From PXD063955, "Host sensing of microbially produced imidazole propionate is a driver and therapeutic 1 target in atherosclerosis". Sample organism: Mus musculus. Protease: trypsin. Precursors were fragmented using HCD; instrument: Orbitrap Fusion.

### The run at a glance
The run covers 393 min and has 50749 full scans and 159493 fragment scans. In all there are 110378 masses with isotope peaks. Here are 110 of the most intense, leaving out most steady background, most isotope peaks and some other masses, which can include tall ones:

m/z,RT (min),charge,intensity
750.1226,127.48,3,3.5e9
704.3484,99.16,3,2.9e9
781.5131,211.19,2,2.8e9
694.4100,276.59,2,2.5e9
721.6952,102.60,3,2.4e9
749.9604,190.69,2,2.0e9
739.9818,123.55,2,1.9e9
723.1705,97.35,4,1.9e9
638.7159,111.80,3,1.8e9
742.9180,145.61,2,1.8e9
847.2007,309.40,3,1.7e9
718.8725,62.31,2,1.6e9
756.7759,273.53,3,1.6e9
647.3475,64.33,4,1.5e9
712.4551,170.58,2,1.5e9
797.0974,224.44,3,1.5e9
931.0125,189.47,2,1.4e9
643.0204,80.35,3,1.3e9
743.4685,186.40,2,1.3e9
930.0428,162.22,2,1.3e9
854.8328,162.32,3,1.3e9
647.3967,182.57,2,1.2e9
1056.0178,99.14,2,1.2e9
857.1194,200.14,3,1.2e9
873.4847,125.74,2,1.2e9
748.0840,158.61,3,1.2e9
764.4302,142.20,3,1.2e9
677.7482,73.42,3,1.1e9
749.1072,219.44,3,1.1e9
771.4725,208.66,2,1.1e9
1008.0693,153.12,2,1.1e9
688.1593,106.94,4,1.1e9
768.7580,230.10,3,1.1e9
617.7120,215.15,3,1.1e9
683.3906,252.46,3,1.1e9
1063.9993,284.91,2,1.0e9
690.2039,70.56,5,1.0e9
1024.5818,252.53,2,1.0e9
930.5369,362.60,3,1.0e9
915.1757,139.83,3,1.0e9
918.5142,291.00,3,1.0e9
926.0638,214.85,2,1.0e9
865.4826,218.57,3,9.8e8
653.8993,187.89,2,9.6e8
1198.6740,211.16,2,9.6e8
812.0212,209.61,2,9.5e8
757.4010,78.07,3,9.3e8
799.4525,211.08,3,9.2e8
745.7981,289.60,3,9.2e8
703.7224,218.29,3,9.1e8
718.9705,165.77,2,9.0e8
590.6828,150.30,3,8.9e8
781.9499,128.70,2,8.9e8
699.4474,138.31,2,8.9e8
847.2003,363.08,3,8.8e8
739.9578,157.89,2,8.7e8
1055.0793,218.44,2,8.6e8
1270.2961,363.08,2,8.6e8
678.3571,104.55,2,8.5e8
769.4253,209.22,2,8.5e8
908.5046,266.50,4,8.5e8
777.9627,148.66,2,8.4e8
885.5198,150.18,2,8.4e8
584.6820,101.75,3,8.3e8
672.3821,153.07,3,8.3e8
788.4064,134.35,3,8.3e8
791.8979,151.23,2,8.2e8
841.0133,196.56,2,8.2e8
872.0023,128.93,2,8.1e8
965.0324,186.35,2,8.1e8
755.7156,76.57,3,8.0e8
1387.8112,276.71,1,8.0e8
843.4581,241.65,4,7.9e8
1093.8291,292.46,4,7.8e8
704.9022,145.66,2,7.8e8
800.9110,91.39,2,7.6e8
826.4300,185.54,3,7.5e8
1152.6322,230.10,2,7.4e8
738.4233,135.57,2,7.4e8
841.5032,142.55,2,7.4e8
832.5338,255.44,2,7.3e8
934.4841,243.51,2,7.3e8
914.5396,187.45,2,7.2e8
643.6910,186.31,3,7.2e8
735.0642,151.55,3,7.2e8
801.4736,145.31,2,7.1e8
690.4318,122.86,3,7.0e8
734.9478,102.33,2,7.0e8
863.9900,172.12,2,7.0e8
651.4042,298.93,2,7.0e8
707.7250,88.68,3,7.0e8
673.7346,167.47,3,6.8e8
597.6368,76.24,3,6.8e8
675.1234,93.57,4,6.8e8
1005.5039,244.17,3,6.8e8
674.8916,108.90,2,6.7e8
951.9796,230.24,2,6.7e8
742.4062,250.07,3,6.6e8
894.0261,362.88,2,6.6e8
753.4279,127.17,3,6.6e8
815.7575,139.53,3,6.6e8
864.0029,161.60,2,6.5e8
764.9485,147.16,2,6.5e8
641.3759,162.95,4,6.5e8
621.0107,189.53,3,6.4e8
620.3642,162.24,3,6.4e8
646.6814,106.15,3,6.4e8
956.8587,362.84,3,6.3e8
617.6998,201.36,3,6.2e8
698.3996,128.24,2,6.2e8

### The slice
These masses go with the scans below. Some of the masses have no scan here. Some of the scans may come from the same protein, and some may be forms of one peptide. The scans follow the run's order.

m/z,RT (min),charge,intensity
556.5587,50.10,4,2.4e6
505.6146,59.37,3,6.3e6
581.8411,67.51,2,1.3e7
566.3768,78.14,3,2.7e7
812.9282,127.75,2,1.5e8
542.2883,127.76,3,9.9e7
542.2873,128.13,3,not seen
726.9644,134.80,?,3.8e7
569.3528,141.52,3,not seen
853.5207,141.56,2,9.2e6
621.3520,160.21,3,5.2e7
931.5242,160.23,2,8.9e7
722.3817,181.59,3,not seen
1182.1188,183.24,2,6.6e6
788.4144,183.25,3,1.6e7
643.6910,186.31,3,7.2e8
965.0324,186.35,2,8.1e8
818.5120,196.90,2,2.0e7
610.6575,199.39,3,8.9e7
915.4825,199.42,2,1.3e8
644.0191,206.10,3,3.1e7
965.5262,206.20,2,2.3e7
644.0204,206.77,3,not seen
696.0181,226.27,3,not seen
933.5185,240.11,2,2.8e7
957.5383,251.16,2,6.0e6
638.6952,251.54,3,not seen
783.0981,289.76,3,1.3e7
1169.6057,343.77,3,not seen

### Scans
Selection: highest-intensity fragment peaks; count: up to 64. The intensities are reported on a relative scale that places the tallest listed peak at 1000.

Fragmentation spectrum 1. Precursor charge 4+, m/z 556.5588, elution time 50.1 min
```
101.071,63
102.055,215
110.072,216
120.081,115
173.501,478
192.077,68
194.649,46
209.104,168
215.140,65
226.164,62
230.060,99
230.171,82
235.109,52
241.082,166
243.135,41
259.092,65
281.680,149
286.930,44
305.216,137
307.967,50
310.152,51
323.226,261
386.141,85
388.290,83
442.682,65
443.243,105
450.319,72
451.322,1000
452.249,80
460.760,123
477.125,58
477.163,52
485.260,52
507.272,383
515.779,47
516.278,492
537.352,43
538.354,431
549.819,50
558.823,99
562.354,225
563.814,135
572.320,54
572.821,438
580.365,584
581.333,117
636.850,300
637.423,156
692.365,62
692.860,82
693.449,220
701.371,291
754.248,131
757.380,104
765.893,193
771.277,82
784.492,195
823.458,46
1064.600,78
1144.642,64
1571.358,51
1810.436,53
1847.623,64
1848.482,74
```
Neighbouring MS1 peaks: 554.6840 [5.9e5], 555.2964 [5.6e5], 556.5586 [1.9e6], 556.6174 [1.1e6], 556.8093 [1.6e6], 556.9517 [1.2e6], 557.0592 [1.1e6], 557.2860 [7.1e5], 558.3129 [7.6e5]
Peptide: (+304.21)-AHTSTTQLQEELEK(+304.21) 0.99
Peak annotations:
101.07: immonium Q
102.06: immonium E
110.07: immonium H
215.14: EL-CO internal
226.16: y1^2
241.08: EE-H2O internal
243.14: EL internal
259.09: EE internal
281.68: y2-H2O^2
305.22: tag ion
443.24: b6-H2O^2
451.32: y1
452.25: b6^2
507.27: b7-H2O^2
516.28: b7^2
562.35: y2-H2O
563.81: b8-H2O^2
572.82: b8^2
580.37: y2
636.85: b9^2
692.37: b10-H2O^2
692.86: b10-NH3^2
693.45: y3
701.37: b10^2
757.38: b11-NH3^2
765.89: b11^2
1144.64: b8

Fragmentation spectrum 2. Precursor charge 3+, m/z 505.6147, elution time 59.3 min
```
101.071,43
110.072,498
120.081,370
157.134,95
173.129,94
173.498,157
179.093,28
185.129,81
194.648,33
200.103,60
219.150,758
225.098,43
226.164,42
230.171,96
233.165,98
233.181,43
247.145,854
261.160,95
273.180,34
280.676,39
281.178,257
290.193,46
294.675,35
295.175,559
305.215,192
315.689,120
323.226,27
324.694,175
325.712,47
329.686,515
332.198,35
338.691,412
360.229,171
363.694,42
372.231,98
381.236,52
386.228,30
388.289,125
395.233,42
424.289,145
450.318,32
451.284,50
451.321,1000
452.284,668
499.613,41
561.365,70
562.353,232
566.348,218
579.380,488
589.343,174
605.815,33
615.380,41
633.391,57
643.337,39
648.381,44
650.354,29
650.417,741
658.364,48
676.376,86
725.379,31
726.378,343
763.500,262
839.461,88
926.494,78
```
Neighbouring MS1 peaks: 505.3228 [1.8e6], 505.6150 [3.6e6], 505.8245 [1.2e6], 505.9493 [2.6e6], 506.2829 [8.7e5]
Peptide: (+304.21)-FHSLC(+57.02)DK(+304.21) 0.98
Peak annotations:
110.07: immonium H
120.08: immonium F
225.10: HS internal
226.16: y1^2
295.18: b2^2
305.22: tag ion
329.69: b3-H2O^2
338.69: b3^2
363.69: y3^2
386.23: b4-H2O^2
395.23: b4^2
424.29: a1
451.32: y1
452.28: b1
499.61: precursor-H2O^3
566.35: y2
589.34: b2
648.38: a3
658.36: b3-H2O
676.38: b3
726.38: y3
839.46: y4
926.49: y5

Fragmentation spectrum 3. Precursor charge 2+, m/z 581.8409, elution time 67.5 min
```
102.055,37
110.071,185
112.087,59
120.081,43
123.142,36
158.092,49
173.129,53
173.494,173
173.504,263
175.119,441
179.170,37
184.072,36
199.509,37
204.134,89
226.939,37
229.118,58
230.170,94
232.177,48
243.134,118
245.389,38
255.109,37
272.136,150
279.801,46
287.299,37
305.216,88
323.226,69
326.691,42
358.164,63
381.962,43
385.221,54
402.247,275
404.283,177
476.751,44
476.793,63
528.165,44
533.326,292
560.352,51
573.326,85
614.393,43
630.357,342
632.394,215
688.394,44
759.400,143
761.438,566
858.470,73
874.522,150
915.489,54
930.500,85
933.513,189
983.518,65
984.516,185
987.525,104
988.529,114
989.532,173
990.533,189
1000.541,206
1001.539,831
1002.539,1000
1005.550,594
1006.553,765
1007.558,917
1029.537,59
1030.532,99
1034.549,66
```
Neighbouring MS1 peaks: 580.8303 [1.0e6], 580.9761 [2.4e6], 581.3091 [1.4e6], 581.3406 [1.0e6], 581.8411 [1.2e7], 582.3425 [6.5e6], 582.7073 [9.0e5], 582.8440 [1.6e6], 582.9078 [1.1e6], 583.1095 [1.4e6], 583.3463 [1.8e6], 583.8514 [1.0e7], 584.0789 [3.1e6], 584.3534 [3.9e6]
Peptide: (+304.21)-VEVEINR 0.99
Peak annotations:
102.06: immonium E
112.09: immonium R-NH3
158.09: y1-NH3
175.12: y1
272.14: y2-NH3
305.22: tag ion
358.16: EVE internal
385.22: y3-NH3
402.25: y3
404.28: b1
533.33: b2
573.33: precursor-NH3^2
630.36: y5
632.39: b3
759.40: y6
761.44: b4
874.52: b5

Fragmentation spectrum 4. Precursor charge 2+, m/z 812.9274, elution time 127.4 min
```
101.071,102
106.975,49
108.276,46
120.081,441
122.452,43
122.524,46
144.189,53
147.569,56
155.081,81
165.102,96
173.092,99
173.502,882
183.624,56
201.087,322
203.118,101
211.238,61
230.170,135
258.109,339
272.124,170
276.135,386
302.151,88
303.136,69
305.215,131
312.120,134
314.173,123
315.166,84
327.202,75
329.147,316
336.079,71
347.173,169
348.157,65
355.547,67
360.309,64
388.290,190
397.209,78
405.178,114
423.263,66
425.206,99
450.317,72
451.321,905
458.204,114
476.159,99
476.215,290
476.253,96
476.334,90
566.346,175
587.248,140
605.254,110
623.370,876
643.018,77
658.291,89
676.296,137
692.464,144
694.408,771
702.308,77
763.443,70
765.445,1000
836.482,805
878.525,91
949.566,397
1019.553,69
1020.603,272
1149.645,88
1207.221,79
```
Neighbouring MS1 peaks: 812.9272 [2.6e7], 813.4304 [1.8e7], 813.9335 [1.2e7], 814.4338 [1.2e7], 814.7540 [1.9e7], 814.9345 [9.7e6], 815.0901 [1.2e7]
Peptide: EAFQEALAAAGDK(+304.21) 0.99
Peak annotations:
101.07: immonium Q
120.08: immonium F
173.09: a2
201.09: b2
258.11: QE internal
276.14: FQ internal
305.22: tag ion
314.17: EAL internal
327.20: ALAA internal
329.15: QEA internal
347.17: AFQ internal
348.16: b3
405.18: FQE internal
451.32: y1
458.20: b4-H2O
476.22: b4
566.35: y2
587.25: b5-H2O
605.25: b5
623.37: y3
658.29: b6-H2O
676.30: b6
694.41: y4
765.45: y5
836.48: y6
949.57: y7
1020.60: y8
1149.65: y9

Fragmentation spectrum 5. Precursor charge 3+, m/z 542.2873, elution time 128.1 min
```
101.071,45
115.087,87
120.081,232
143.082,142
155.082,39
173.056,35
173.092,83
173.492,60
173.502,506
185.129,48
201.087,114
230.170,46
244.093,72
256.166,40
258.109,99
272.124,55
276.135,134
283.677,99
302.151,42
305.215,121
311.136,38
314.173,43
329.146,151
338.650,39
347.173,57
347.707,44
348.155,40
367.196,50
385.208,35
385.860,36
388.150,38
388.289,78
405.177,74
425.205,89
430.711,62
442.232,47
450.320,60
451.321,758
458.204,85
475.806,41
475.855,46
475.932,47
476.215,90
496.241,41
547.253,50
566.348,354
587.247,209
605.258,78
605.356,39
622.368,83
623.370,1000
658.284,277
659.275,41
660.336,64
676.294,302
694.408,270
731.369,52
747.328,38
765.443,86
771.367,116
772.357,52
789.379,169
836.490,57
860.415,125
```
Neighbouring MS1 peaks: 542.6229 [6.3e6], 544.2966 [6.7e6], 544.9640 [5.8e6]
The same neutral mass as scan 4, in a different charge state. Recurring here: that scan's b5, b6, y1, y2, y3, y4, y5 and y6.
Peptide: EAFQEALAAAGDK(+304.21) 0.99
Peak annotations:
101.07: immonium Q
115.09: AA-CO internal
120.08: immonium F
143.08: AA internal
173.06: GD internal
173.09: a2
185.13: AL internal
201.09: b2
244.09: AGD internal
256.17: ALA internal
258.11: QE internal
276.14: FQ internal
283.68: y2^2
305.22: tag ion
311.14: QEA-H2O internal
314.17: EAL internal
329.15: QEA internal
347.17: AFQ internal
347.71: y4^2
348.16: b3
385.21: EALA internal
405.18: FQE internal
442.23: QEAL internal
451.32: y1
458.20: b4-H2O
476.22: b4
566.35: y2
587.25: b5-H2O
605.26: b5
605.36: y3-H2O
623.37: y3
658.28: b6-H2O
659.28: b6-NH3
676.29: b6
694.41: y4
765.44: y5
771.37: b7-H2O
772.36: b7-NH3
789.38: b7
836.49: y6
860.42: b8

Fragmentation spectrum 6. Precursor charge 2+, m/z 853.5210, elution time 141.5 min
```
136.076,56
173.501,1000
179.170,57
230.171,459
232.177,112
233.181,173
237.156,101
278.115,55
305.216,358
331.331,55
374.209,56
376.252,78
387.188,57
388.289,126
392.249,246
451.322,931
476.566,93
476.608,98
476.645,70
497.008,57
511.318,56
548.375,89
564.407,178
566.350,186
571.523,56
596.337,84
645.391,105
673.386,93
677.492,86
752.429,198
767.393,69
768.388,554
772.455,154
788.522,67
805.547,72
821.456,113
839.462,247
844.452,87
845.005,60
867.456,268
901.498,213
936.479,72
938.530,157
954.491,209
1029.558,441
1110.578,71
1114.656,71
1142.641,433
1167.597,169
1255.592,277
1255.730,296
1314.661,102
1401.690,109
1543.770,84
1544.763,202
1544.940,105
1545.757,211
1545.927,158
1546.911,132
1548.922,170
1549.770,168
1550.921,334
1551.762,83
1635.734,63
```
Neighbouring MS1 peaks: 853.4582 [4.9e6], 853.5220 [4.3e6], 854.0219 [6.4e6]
Peptide: (+304.21)-EPAGLEQILK(+304.21) 0.98
Peak annotations:
305.22: tag ion
451.32: y1
564.41: y2
677.49: y3
772.46: b5
788.52: y4-NH3
805.55: y4
845.01: precursor-NH3^2
901.50: b6
1029.56: b7
1142.64: b8
1255.73: b9
Likely also present: (+304.21)-SFGGDVSWDK(+304.21) (2+), giving y2 566.35, b3 596.34, y3 752.43, b5 768.39, y4 839.46, b6 867.46, y5 938.53, b7 954.49, y7 1110.58, y8 1167.60, b9 1255.59

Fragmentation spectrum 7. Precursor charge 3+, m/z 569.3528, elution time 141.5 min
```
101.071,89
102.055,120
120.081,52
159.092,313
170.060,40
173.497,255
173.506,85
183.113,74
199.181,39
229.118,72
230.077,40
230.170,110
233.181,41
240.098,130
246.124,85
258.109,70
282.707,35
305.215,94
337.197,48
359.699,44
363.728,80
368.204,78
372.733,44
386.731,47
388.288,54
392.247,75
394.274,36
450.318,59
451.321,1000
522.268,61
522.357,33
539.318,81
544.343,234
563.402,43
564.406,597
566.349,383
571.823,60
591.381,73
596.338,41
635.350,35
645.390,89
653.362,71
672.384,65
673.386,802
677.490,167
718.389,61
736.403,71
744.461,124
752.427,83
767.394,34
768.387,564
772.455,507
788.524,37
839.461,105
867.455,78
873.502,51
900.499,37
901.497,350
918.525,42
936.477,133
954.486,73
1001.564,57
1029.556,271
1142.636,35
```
Same neutral mass as scan 6, in a different charge state and at about the same time. Recurring here: scan 6's b5, b6, b7, b8, y1, y2 and y3.
Peptide: (+304.21)-EPAGLEQILK(+304.21) 0.90
Peak annotations:
101.07: immonium Q
102.06: immonium E
282.71: y2^2
305.22: tag ion
451.32: y1
544.34: y7-NH3^2
564.41: y2
677.49: y3
744.46: a5
772.46: b5
788.52: y4-NH3
873.50: a6
901.50: b6
1001.56: a7
1029.56: b7
1142.64: b8
Likely also present: (+304.21)-SFGGDVSWDK(+304.21) (3+), giving b2 539.32, y2 566.35, b3 596.34, b4 653.36, y3 752.43, b5 768.39, y4 839.46, b6 867.46, b7 954.49

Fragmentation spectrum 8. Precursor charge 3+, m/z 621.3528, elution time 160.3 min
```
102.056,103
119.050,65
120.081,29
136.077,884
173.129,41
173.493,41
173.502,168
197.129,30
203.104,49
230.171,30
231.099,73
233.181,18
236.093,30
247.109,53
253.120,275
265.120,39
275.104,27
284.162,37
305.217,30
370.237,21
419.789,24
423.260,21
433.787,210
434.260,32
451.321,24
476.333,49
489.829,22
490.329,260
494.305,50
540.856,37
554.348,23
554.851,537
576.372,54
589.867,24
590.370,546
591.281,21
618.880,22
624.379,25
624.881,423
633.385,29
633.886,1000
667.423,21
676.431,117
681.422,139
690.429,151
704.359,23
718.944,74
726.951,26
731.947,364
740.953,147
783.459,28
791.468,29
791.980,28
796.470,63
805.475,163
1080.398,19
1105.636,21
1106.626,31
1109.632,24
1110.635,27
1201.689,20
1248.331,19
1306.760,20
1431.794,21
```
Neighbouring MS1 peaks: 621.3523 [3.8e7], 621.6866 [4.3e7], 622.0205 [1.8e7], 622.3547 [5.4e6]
Peptide: (+304.21)-EK(+304.21)LEASITEYA 0.99
Peak annotations:
102.06: immonium E
136.08: immonium Y
203.10: TE-CO internal
231.10: TE internal
253.12: y2
305.22: tag ion
433.79: b2^2
434.26: b1
490.33: b3^2
554.85: b4^2
590.37: b5^2
624.88: b6-H2O^2
633.89: b6^2
681.42: b7-H2O^2
690.43: b7^2
731.95: b8-H2O^2
740.95: b8^2
796.47: b9-H2O^2
805.48: b9^2

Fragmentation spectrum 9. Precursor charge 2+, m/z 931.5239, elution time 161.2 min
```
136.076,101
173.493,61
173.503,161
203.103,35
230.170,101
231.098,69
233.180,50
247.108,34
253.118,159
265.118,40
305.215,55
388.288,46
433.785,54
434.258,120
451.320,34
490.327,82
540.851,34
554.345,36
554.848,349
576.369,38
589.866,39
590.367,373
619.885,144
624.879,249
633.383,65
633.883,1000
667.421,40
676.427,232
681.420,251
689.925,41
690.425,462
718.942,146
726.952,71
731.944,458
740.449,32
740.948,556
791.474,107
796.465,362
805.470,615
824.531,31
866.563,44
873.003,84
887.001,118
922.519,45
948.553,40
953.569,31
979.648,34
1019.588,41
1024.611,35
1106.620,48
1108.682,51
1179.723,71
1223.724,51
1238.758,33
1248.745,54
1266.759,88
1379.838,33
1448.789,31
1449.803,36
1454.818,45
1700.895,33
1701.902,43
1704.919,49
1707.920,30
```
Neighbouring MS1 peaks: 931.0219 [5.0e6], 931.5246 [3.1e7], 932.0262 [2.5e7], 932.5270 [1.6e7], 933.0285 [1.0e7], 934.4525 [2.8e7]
The same neutral mass as scan 8, at another charge. The peaks in common include scan 8's b1, b5^2, b6^2, b7^2, b8^2, b9^2 and y2.
Peptide: (+304.21)-EK(+304.21)LEASITEYA 0.99
Peak annotations:
136.08: immonium Y
203.10: TE-CO internal
231.10: TE internal
253.12: y2
305.22: tag ion
434.26: b1
590.37: b5^2
624.88: b6-H2O^2
633.88: b6^2
681.42: b7-H2O^2
690.43: b7^2
731.94: b8-H2O^2
740.95: b8^2
796.47: b9-H2O^2
805.47: b9^2
866.56: b2
887.00: b10^2
922.52: precursor-H2O^2
979.65: b3
1108.68: b4
1179.72: b5
1238.76: a6
1248.75: b6-H2O
1266.76: b6
1379.84: b7

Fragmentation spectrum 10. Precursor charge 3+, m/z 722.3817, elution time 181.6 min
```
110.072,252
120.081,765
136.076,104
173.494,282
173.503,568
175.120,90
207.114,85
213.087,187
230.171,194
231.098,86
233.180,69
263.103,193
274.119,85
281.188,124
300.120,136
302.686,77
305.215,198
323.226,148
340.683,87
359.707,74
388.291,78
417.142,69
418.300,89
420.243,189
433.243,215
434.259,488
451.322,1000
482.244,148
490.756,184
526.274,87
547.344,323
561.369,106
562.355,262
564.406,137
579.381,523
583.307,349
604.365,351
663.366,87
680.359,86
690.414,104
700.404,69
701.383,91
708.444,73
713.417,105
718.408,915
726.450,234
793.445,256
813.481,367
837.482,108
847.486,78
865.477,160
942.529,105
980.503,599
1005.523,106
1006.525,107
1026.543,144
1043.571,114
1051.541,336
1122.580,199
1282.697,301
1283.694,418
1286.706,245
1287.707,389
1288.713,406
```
Peptide: (+304.21)-ELGNFDAATESFQK(+304.21) 0.99
Peak annotations:
120.08: immonium F
213.09: TE-H2O internal
231.10: TE internal
263.10: FD internal
305.22: tag ion
434.26: b1
451.32: y1
547.34: b2
561.37: y2-H2O
562.36: y2-NH3
579.38: y2
604.37: b3
690.41: a4
700.40: b4-H2O
701.38: b4-NH3
708.44: y3-H2O
718.41: b4
726.45: y3
813.48: y4
837.48: a5
865.48: b5
942.53: y5
980.50: b6
1026.54: y6-NH3
1043.57: y6
1051.54: b7
1122.58: b8

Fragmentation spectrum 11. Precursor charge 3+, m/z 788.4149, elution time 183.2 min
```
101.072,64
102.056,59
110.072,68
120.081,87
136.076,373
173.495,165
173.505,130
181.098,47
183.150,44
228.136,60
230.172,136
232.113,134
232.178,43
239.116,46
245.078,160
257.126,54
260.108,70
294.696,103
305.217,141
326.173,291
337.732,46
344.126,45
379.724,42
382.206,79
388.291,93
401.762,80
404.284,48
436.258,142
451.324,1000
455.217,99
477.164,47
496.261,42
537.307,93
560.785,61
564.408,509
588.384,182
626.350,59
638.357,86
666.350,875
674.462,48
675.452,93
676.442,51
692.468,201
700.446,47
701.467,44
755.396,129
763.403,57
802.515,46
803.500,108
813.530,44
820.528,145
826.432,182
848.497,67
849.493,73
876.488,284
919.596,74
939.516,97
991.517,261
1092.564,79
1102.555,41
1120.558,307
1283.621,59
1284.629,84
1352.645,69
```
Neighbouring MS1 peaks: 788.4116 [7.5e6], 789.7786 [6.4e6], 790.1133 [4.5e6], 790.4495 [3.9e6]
Peptide: (+304.21)-SAYEALGQFC(+57.02)C(+57.02)ALHK(+304.21) 0.90
Peak annotations:
101.07: immonium Q
102.06: immonium E
110.07: immonium H
120.08: immonium F
136.08: immonium Y
294.70: y2^2
305.22: tag ion
451.32: y1
588.38: y2
626.35: b3
701.47: y3
755.40: b4
826.43: b5
939.52: b6
1092.56: y6

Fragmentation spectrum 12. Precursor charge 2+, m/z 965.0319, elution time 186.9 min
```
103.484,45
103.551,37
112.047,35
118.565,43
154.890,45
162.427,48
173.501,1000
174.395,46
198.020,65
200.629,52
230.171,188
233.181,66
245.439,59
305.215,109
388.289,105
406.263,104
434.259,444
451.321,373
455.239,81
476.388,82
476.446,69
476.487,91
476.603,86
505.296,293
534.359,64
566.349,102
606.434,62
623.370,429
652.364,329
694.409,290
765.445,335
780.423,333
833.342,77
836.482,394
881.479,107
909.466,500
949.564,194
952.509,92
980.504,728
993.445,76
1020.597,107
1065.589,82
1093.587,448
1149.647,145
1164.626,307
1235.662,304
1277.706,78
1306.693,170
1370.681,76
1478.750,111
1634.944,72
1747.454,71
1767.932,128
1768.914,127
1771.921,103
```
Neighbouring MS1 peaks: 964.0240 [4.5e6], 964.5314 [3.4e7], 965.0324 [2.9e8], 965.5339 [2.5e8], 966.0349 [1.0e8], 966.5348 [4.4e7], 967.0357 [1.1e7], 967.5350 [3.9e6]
Relative to scan 4, the neutral mass is about 304.21 Da heavier. The peaks in common include that scan's y2, y3, y4, y5, y6, y7, y8 and y9. Moved by the same mass: scan 4's b2 to 505.30, b3 to 652.36, b4 to 780.42, b5 to 909.47, b6 to 980.50.
Peptide: (+304.21)-EAFQEALAAAGDK(+304.21) 0.99
Peak annotations:
305.22: tag ion
406.26: a1
434.26: b1
451.32: y1
505.30: b2
566.35: y2
623.37: y3
652.36: b3
694.41: y4
765.45: y5
780.42: b4
836.48: y6
909.47: b5
949.56: y7
952.51: a6
980.50: b6
1020.60: y8
1065.59: a7
1093.59: b7
1149.65: y9
1164.63: b8
1235.66: b9
1277.71: y10
1306.69: b10
1478.75: b12

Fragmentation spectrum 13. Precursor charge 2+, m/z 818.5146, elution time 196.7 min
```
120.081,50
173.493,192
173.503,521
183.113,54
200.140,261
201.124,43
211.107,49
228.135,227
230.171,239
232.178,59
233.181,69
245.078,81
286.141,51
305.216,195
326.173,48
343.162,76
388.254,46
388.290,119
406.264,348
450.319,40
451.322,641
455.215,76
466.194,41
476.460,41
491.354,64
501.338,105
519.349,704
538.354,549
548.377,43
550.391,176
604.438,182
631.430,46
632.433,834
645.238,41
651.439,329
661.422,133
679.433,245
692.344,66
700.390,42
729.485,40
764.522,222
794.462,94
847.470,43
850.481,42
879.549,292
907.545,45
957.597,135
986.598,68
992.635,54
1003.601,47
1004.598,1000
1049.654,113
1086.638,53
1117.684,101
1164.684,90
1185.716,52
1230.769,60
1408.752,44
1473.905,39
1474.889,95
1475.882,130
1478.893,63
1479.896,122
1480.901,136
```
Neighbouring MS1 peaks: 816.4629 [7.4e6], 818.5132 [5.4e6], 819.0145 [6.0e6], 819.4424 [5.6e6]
Peptide: (+304.21)-TLIPLDEVK(+304.21) 0.99
Peak annotations:
245.08: DE internal
305.22: tag ion
326.17: PLD internal
406.26: b1
451.32: y1
455.22: PLDE internal
491.35: a2
501.34: b2-H2O
519.35: b2
550.39: y2
604.44: a3
632.43: b3
661.42: y3-H2O
679.43: y3
729.49: b4
794.46: y4
907.55: y5
957.60: b6
1004.60: y6
1086.64: b7
1117.68: y7
1185.72: b8
1230.77: y8

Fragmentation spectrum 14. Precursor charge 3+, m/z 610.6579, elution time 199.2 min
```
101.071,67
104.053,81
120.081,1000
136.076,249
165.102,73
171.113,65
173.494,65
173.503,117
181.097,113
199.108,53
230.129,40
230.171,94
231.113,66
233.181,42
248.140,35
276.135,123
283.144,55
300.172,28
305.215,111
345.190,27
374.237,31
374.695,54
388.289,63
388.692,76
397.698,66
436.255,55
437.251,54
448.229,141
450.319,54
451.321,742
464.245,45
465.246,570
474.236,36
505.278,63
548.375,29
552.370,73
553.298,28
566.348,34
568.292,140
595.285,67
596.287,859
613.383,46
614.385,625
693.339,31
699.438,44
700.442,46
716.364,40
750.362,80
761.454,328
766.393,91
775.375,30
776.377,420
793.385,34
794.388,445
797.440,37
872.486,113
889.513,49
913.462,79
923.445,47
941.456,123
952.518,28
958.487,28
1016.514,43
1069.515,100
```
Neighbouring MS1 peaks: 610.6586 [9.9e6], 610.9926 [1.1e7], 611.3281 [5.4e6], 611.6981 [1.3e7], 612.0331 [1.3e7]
Peptide: (+304.21)-C(+57.02)MPTFQFYK(+304.21) 0.99
Peak annotations:
101.07: immonium Q
104.05: immonium M
120.08: immonium F
136.08: immonium Y
171.11: PT-CO internal
181.10: PT-H2O internal
199.11: PT internal
248.14: FQ-CO internal
276.14: FQ internal
305.22: tag ion
437.25: a1
451.32: y1
465.25: b1
474.24: PTFQ internal
568.29: a2
596.29: b2
614.39: y2
693.34: b3
761.45: y3
766.39: a4
776.38: b4-H2O
794.39: b4
872.49: y4-NH3
889.51: y4
913.46: a5
923.45: b5-H2O
941.46: b5
1069.52: b6

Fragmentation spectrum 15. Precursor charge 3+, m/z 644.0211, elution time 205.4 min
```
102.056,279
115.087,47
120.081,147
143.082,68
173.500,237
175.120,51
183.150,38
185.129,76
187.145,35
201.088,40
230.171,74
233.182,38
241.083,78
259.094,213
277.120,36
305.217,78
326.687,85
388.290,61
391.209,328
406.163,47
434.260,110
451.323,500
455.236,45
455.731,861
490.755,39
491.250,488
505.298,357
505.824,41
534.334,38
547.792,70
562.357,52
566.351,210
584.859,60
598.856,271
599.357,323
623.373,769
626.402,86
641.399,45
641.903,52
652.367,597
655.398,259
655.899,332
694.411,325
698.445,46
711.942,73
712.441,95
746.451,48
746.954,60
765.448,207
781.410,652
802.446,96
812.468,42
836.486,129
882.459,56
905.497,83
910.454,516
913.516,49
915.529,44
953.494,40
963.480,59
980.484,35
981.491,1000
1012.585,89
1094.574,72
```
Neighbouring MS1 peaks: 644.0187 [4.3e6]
Compared with scan 12, the neutral mass is about 0.99 Da heavier. Shared peaks include that scan's b2, b3, y1, y2, y3, y4, y5 and y6. Moved by the same mass: scan 12's b4 to 781.41, b5 to 910.45, b6 to 981.49, b7 to 1094.57.
Peptide: (+304.21)-EAFQ(+0.98)EALAAAGDK(+304.21) 0.99
Peak annotations:
102.06: immonium E
115.09: AA-CO internal
120.08: immonium F
143.08: AA internal
185.13: AL internal
201.09: EA internal
241.08: Q(+0.98)E-H2O internal
259.09: Q(+0.98)E internal
277.12: FQ(+0.98) internal
305.22: tag ion
406.16: FQ(+0.98)E internal
434.26: b1
451.32: y1
505.30: b2
566.35: y2
623.37: y3
652.37: b3
694.41: y4
765.45: y5
781.41: b4
836.49: y6
882.46: a5
910.45: b5
953.49: a6
963.48: b6-H2O
981.49: b6
1094.57: b7

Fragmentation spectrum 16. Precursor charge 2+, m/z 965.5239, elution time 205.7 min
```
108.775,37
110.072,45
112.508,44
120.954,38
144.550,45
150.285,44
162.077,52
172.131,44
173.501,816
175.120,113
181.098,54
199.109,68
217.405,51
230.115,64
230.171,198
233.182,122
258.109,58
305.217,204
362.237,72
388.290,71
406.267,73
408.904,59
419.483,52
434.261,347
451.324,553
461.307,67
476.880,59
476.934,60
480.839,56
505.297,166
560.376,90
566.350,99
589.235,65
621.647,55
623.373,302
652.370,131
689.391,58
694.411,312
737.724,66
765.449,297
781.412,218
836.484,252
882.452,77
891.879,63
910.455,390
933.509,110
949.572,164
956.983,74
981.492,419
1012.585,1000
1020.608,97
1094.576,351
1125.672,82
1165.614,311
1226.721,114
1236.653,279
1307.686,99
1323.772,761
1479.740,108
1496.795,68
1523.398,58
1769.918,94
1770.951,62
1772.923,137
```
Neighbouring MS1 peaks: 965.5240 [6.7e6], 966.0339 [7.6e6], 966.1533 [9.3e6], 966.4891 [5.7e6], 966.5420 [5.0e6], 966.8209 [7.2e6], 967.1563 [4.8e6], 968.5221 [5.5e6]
The same neutral mass as scan 15, in a different charge state and at about the same time. Shared peaks include that scan's b6, b7, y1, y2, y3, y4, y5 and y6.
Peptide: (+304.21)-EAFQ(+0.98)EALAAAGDK(+304.21) 0.99
Peak annotations:
305.22: tag ion
406.27: a1
434.26: b1
451.32: y1
505.30: b2
566.35: y2
623.37: y3
652.37: b3
694.41: y4
765.45: y5
781.41: b4
836.48: y6
910.46: b5
949.57: y7
981.49: b6
1020.61: y8
1094.58: b7
1165.61: b8
1236.65: b9
1307.69: b10
1479.74: b12
1496.80: y12

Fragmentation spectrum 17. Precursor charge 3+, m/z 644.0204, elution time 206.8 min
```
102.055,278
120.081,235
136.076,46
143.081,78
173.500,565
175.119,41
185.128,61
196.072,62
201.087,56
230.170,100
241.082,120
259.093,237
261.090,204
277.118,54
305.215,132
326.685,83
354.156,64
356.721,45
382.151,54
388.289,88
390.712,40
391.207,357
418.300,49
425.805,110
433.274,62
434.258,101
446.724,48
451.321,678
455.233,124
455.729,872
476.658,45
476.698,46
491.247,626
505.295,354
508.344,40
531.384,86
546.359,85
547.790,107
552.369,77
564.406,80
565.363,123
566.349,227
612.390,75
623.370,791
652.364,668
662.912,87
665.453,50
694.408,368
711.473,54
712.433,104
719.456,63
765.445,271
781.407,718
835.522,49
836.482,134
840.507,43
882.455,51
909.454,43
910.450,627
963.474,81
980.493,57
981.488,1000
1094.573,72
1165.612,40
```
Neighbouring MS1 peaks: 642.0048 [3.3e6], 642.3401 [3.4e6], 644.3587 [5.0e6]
The same precursor as scan 15. Recurring here: scan 15's b6, b7, y1, y2, y3, y4, y5 and y6.
Peptide: (+304.21)-EAFQ(+0.98)EALAAAGDK(+304.21) 0.99
Peak annotations:
102.06: immonium E
120.08: immonium F
143.08: AA internal
185.13: AL internal
201.09: EA internal
241.08: Q(+0.98)E-H2O internal
259.09: Q(+0.98)E internal
277.12: FQ(+0.98) internal
305.22: tag ion
434.26: b1
451.32: y1
505.30: b2
566.35: y2
623.37: y3
652.36: b3
694.41: y4
765.45: y5
781.41: b4
836.48: y6
882.46: a5
910.45: b5
963.47: b6-H2O
981.49: b6
1094.57: b7
1165.61: b8

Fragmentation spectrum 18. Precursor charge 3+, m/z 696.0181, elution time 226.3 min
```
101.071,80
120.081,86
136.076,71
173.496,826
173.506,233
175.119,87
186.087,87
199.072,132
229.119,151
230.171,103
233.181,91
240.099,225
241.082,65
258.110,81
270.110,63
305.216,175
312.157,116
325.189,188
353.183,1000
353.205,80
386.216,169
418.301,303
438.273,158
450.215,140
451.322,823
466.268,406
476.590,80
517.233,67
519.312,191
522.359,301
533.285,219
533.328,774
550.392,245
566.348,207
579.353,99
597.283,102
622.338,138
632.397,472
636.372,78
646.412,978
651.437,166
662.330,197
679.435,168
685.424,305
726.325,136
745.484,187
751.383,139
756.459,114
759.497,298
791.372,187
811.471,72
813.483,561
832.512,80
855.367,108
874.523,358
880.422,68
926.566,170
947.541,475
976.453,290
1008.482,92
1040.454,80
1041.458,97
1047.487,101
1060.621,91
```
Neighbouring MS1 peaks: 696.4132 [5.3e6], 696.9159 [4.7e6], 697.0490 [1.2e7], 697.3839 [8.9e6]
Peptide: (+304.21)-LDILDTAGQEEFGAM(+15.99)R 0.99
Peak annotations:
101.07: immonium Q
120.08: immonium F
175.12: y1
305.22: tag ion
386.22: y4-CH4SO
418.30: b1
450.22: y4
533.29: y5-CH4SO
533.33: b2
597.28: y5
646.41: b3
662.33: y6-CH4SO
726.33: y6
759.50: b4
791.37: y7-CH4SO
855.37: y7
874.52: b5
976.45: y9-CH4SO
1040.45: y9
1041.46: y9 13C
1047.49: y10-CH4SO
Likely also present: (+304.21)-WMEEQAQSLIDK(+304.21) (3+), giving y1 451.32, y2 566.35, b2 622.34, y3 679.44, b3 751.38, b4 880.42, b5 1008.48

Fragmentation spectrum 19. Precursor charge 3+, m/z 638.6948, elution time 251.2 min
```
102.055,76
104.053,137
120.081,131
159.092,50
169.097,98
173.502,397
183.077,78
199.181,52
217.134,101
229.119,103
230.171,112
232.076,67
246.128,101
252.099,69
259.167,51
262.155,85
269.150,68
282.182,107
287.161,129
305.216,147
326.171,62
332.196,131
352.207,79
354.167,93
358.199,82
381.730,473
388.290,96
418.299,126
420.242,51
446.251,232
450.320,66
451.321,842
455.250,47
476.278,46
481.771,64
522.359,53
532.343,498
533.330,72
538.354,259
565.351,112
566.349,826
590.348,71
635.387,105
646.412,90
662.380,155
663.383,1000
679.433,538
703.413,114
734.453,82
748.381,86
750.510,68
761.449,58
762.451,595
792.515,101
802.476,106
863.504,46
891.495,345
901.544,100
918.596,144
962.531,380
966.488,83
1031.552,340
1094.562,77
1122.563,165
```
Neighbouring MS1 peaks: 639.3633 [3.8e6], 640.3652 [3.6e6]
Peptide: (+304.21)-LNMVEAC(+57.02)LLDK(+304.21) 0.99
Peak annotations:
102.06: immonium E
104.05: immonium M
229.12: VE internal
232.08: AC(+57.02) internal
305.22: tag ion
418.30: b1
451.32: y1
532.34: b2
566.35: y2
635.39: a3
663.38: b3
679.43: y3
734.45: a4
762.45: b4
792.52: y4
863.50: a5
891.50: b5
962.53: b6
1094.56: a7
1122.56: b7

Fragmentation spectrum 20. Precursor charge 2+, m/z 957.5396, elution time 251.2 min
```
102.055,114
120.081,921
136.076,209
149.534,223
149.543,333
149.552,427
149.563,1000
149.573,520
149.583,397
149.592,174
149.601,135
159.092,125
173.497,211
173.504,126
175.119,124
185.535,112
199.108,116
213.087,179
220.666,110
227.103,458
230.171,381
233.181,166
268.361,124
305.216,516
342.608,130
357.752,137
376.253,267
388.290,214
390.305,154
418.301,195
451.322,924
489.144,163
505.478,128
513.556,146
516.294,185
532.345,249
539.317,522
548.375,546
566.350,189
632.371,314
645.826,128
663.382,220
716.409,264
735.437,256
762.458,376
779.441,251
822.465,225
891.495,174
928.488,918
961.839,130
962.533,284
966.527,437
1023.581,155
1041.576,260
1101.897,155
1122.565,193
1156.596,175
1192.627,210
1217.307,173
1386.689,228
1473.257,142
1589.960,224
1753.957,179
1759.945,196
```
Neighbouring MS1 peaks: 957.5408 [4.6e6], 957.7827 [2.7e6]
The same neutral mass as scan 19, at another charge and at about the same time. Recurring here: that scan's b2, b3, b4, b5, b6, b7, y1 and y2.
Peptide: (+304.21)-LNMVEAC(+57.02)LLDK(+304.21) 0.99
Peak annotations:
102.06: immonium E
305.22: tag ion
390.31: a1
418.30: b1
451.32: y1
532.35: b2
566.35: y2
663.38: b3
762.46: b4
891.50: b5
962.53: b6
1023.58: y6
1122.57: b7

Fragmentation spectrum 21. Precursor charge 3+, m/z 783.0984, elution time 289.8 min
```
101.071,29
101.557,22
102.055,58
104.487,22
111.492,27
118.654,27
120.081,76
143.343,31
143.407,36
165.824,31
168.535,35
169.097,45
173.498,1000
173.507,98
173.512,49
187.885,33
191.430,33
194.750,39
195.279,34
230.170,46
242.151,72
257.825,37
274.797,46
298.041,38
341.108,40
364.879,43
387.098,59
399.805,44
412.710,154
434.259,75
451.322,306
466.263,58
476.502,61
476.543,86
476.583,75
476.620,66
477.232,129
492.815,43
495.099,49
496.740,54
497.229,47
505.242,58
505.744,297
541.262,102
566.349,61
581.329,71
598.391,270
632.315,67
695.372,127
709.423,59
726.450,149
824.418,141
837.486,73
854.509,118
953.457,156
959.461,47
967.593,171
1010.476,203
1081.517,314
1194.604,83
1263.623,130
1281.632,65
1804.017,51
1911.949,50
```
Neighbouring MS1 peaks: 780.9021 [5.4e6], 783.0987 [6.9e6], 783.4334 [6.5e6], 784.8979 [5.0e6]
Peptide: (+304.21)-EFNEEGALSVLQQFK(+304.21) 0.99
Peak annotations:
101.07: immonium Q
102.06: immonium E
120.08: immonium F
242.15: LQ internal
434.26: b1
451.32: y1
581.33: b2
598.39: y2
695.37: b3
709.42: y3-NH3
726.45: y3
824.42: b4
837.49: y4-NH3
854.51: y4
953.46: b5
967.59: y5
1010.48: b6
1081.52: b7
1194.60: b8
1263.62: b9-H2O
1281.63: b9

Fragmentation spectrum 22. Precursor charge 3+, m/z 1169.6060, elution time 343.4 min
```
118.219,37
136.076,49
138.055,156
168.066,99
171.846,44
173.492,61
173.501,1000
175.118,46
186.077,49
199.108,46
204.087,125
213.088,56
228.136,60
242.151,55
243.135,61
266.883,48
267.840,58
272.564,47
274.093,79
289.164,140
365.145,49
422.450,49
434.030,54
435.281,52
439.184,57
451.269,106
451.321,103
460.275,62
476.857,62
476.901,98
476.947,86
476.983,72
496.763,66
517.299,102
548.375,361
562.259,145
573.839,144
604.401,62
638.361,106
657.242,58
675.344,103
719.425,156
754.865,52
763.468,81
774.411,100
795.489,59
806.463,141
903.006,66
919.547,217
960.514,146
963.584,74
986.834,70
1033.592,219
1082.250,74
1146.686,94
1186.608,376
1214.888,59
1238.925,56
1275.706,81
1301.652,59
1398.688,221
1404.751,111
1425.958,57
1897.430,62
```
Peptide: (+304.21)-SVLDSLNLEEIYNSVQPDPESVVLGTDGGR 0.90
Peak annotations:
136.08: immonium Y
175.12: y1
289.16: y3
365.15: YNS internal
439.18: PDPE internal
562.26: y6
604.40: b3
675.34: y7
719.43: b4
754.87: y15-H2O^2
774.41: y8
806.46: b5
919.55: b6
960.51: y10
1033.59: b7
1146.69: b8
1186.61: y12
1275.71: b9
1301.65: y13
1398.69: y14
1404.75: b10

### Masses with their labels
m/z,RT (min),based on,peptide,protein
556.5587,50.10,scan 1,(+304.21)-AHTSTTQLQEELEK(+304.21),Sec23ip
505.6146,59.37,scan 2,(+304.21)-FHSLC(+57.02)DK(+304.21),Txn
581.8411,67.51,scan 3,(+304.21)-VEVEINR,Sec23ip
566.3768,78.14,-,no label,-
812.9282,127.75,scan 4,EAFQEALAAAGDK(+304.21),Txn
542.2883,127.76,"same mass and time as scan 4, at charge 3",EAFQEALAAAGDK(+304.21),Txn
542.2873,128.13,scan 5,EAFQEALAAAGDK(+304.21),Txn
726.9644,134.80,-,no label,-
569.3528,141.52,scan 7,(+304.21)-EPAGLEQILK(+304.21),Ipo4
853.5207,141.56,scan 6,(+304.21)-EPAGLEQILK(+304.21),Ipo4
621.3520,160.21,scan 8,(+304.21)-EK(+304.21)LEASITEYA,Txn
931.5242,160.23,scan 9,(+304.21)-EK(+304.21)LEASITEYA,Txn
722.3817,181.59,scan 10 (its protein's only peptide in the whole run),(+304.21)-ELGNFDAATESFQK(+304.21),Ttc13 (rests on one peptide)
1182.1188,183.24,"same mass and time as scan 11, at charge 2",(+304.21)-SAYEALGQFC(+57.02)C(+57.02)ALHK(+304.21),Ipo4
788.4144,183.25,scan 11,(+304.21)-SAYEALGQFC(+57.02)C(+57.02)ALHK(+304.21),Ipo4
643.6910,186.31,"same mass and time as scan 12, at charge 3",(+304.21)-EAFQEALAAAGDK(+304.21),Txn
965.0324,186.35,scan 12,(+304.21)-EAFQEALAAAGDK(+304.21),Txn
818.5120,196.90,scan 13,(+304.21)-TLIPLDEVK(+304.21),Ipo4
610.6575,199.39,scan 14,(+304.21)-C(+57.02)MPTFQFYK(+304.21),Txn
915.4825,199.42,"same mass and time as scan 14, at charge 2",(+304.21)-C(+57.02)MPTFQFYK(+304.21),Txn
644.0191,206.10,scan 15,(+304.21)-EAFQ(+0.98)EALAAAGDK(+304.21),Txn
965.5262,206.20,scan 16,(+304.21)-EAFQ(+0.98)EALAAAGDK(+304.21),Txn
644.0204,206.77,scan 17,(+304.21)-EAFQ(+0.98)EALAAAGDK(+304.21),Txn
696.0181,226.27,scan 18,(+304.21)-LDILDTAGQEEFGAM(+15.99)R,Rras2 (or a close relative)
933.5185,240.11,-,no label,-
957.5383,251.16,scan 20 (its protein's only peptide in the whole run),(+304.21)-LNMVEAC(+57.02)LLDK(+304.21),Ifi30 (rests on one peptide)
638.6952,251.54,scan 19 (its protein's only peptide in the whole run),(+304.21)-LNMVEAC(+57.02)LLDK(+304.21),Ifi30 (rests on one peptide)
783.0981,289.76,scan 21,(+304.21)-EFNEEGALSVLQQFK(+304.21),Hnrnpr
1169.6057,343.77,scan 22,(+304.21)-SVLDSLNLEEIYNSVQPDPESVVLGTDGGR,Sec23ip

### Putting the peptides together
- Scans 1, 3 and 22: 3 peptides of SEC23-interacting protein (Sec23ip, Q6NZC7). These scans cover residues 285-314, 551-557 and 889-902 of its 998 residues.
- Scans 2, 4, 5, 8, 9, 12, 14, 15, 16 and 17: 4 peptides of Thioredoxin (Txn, P10639). These scans cover residues 9-21, 42-48, 73-81 and 95-105 of its 105 residues.
- Scans 6, 7, 11 and 13: 3 peptides of Importin-4 (Ipo4, Q8VI75). These scans cover residues 2-11, 212-220 and 717-731 of its 1082 residues.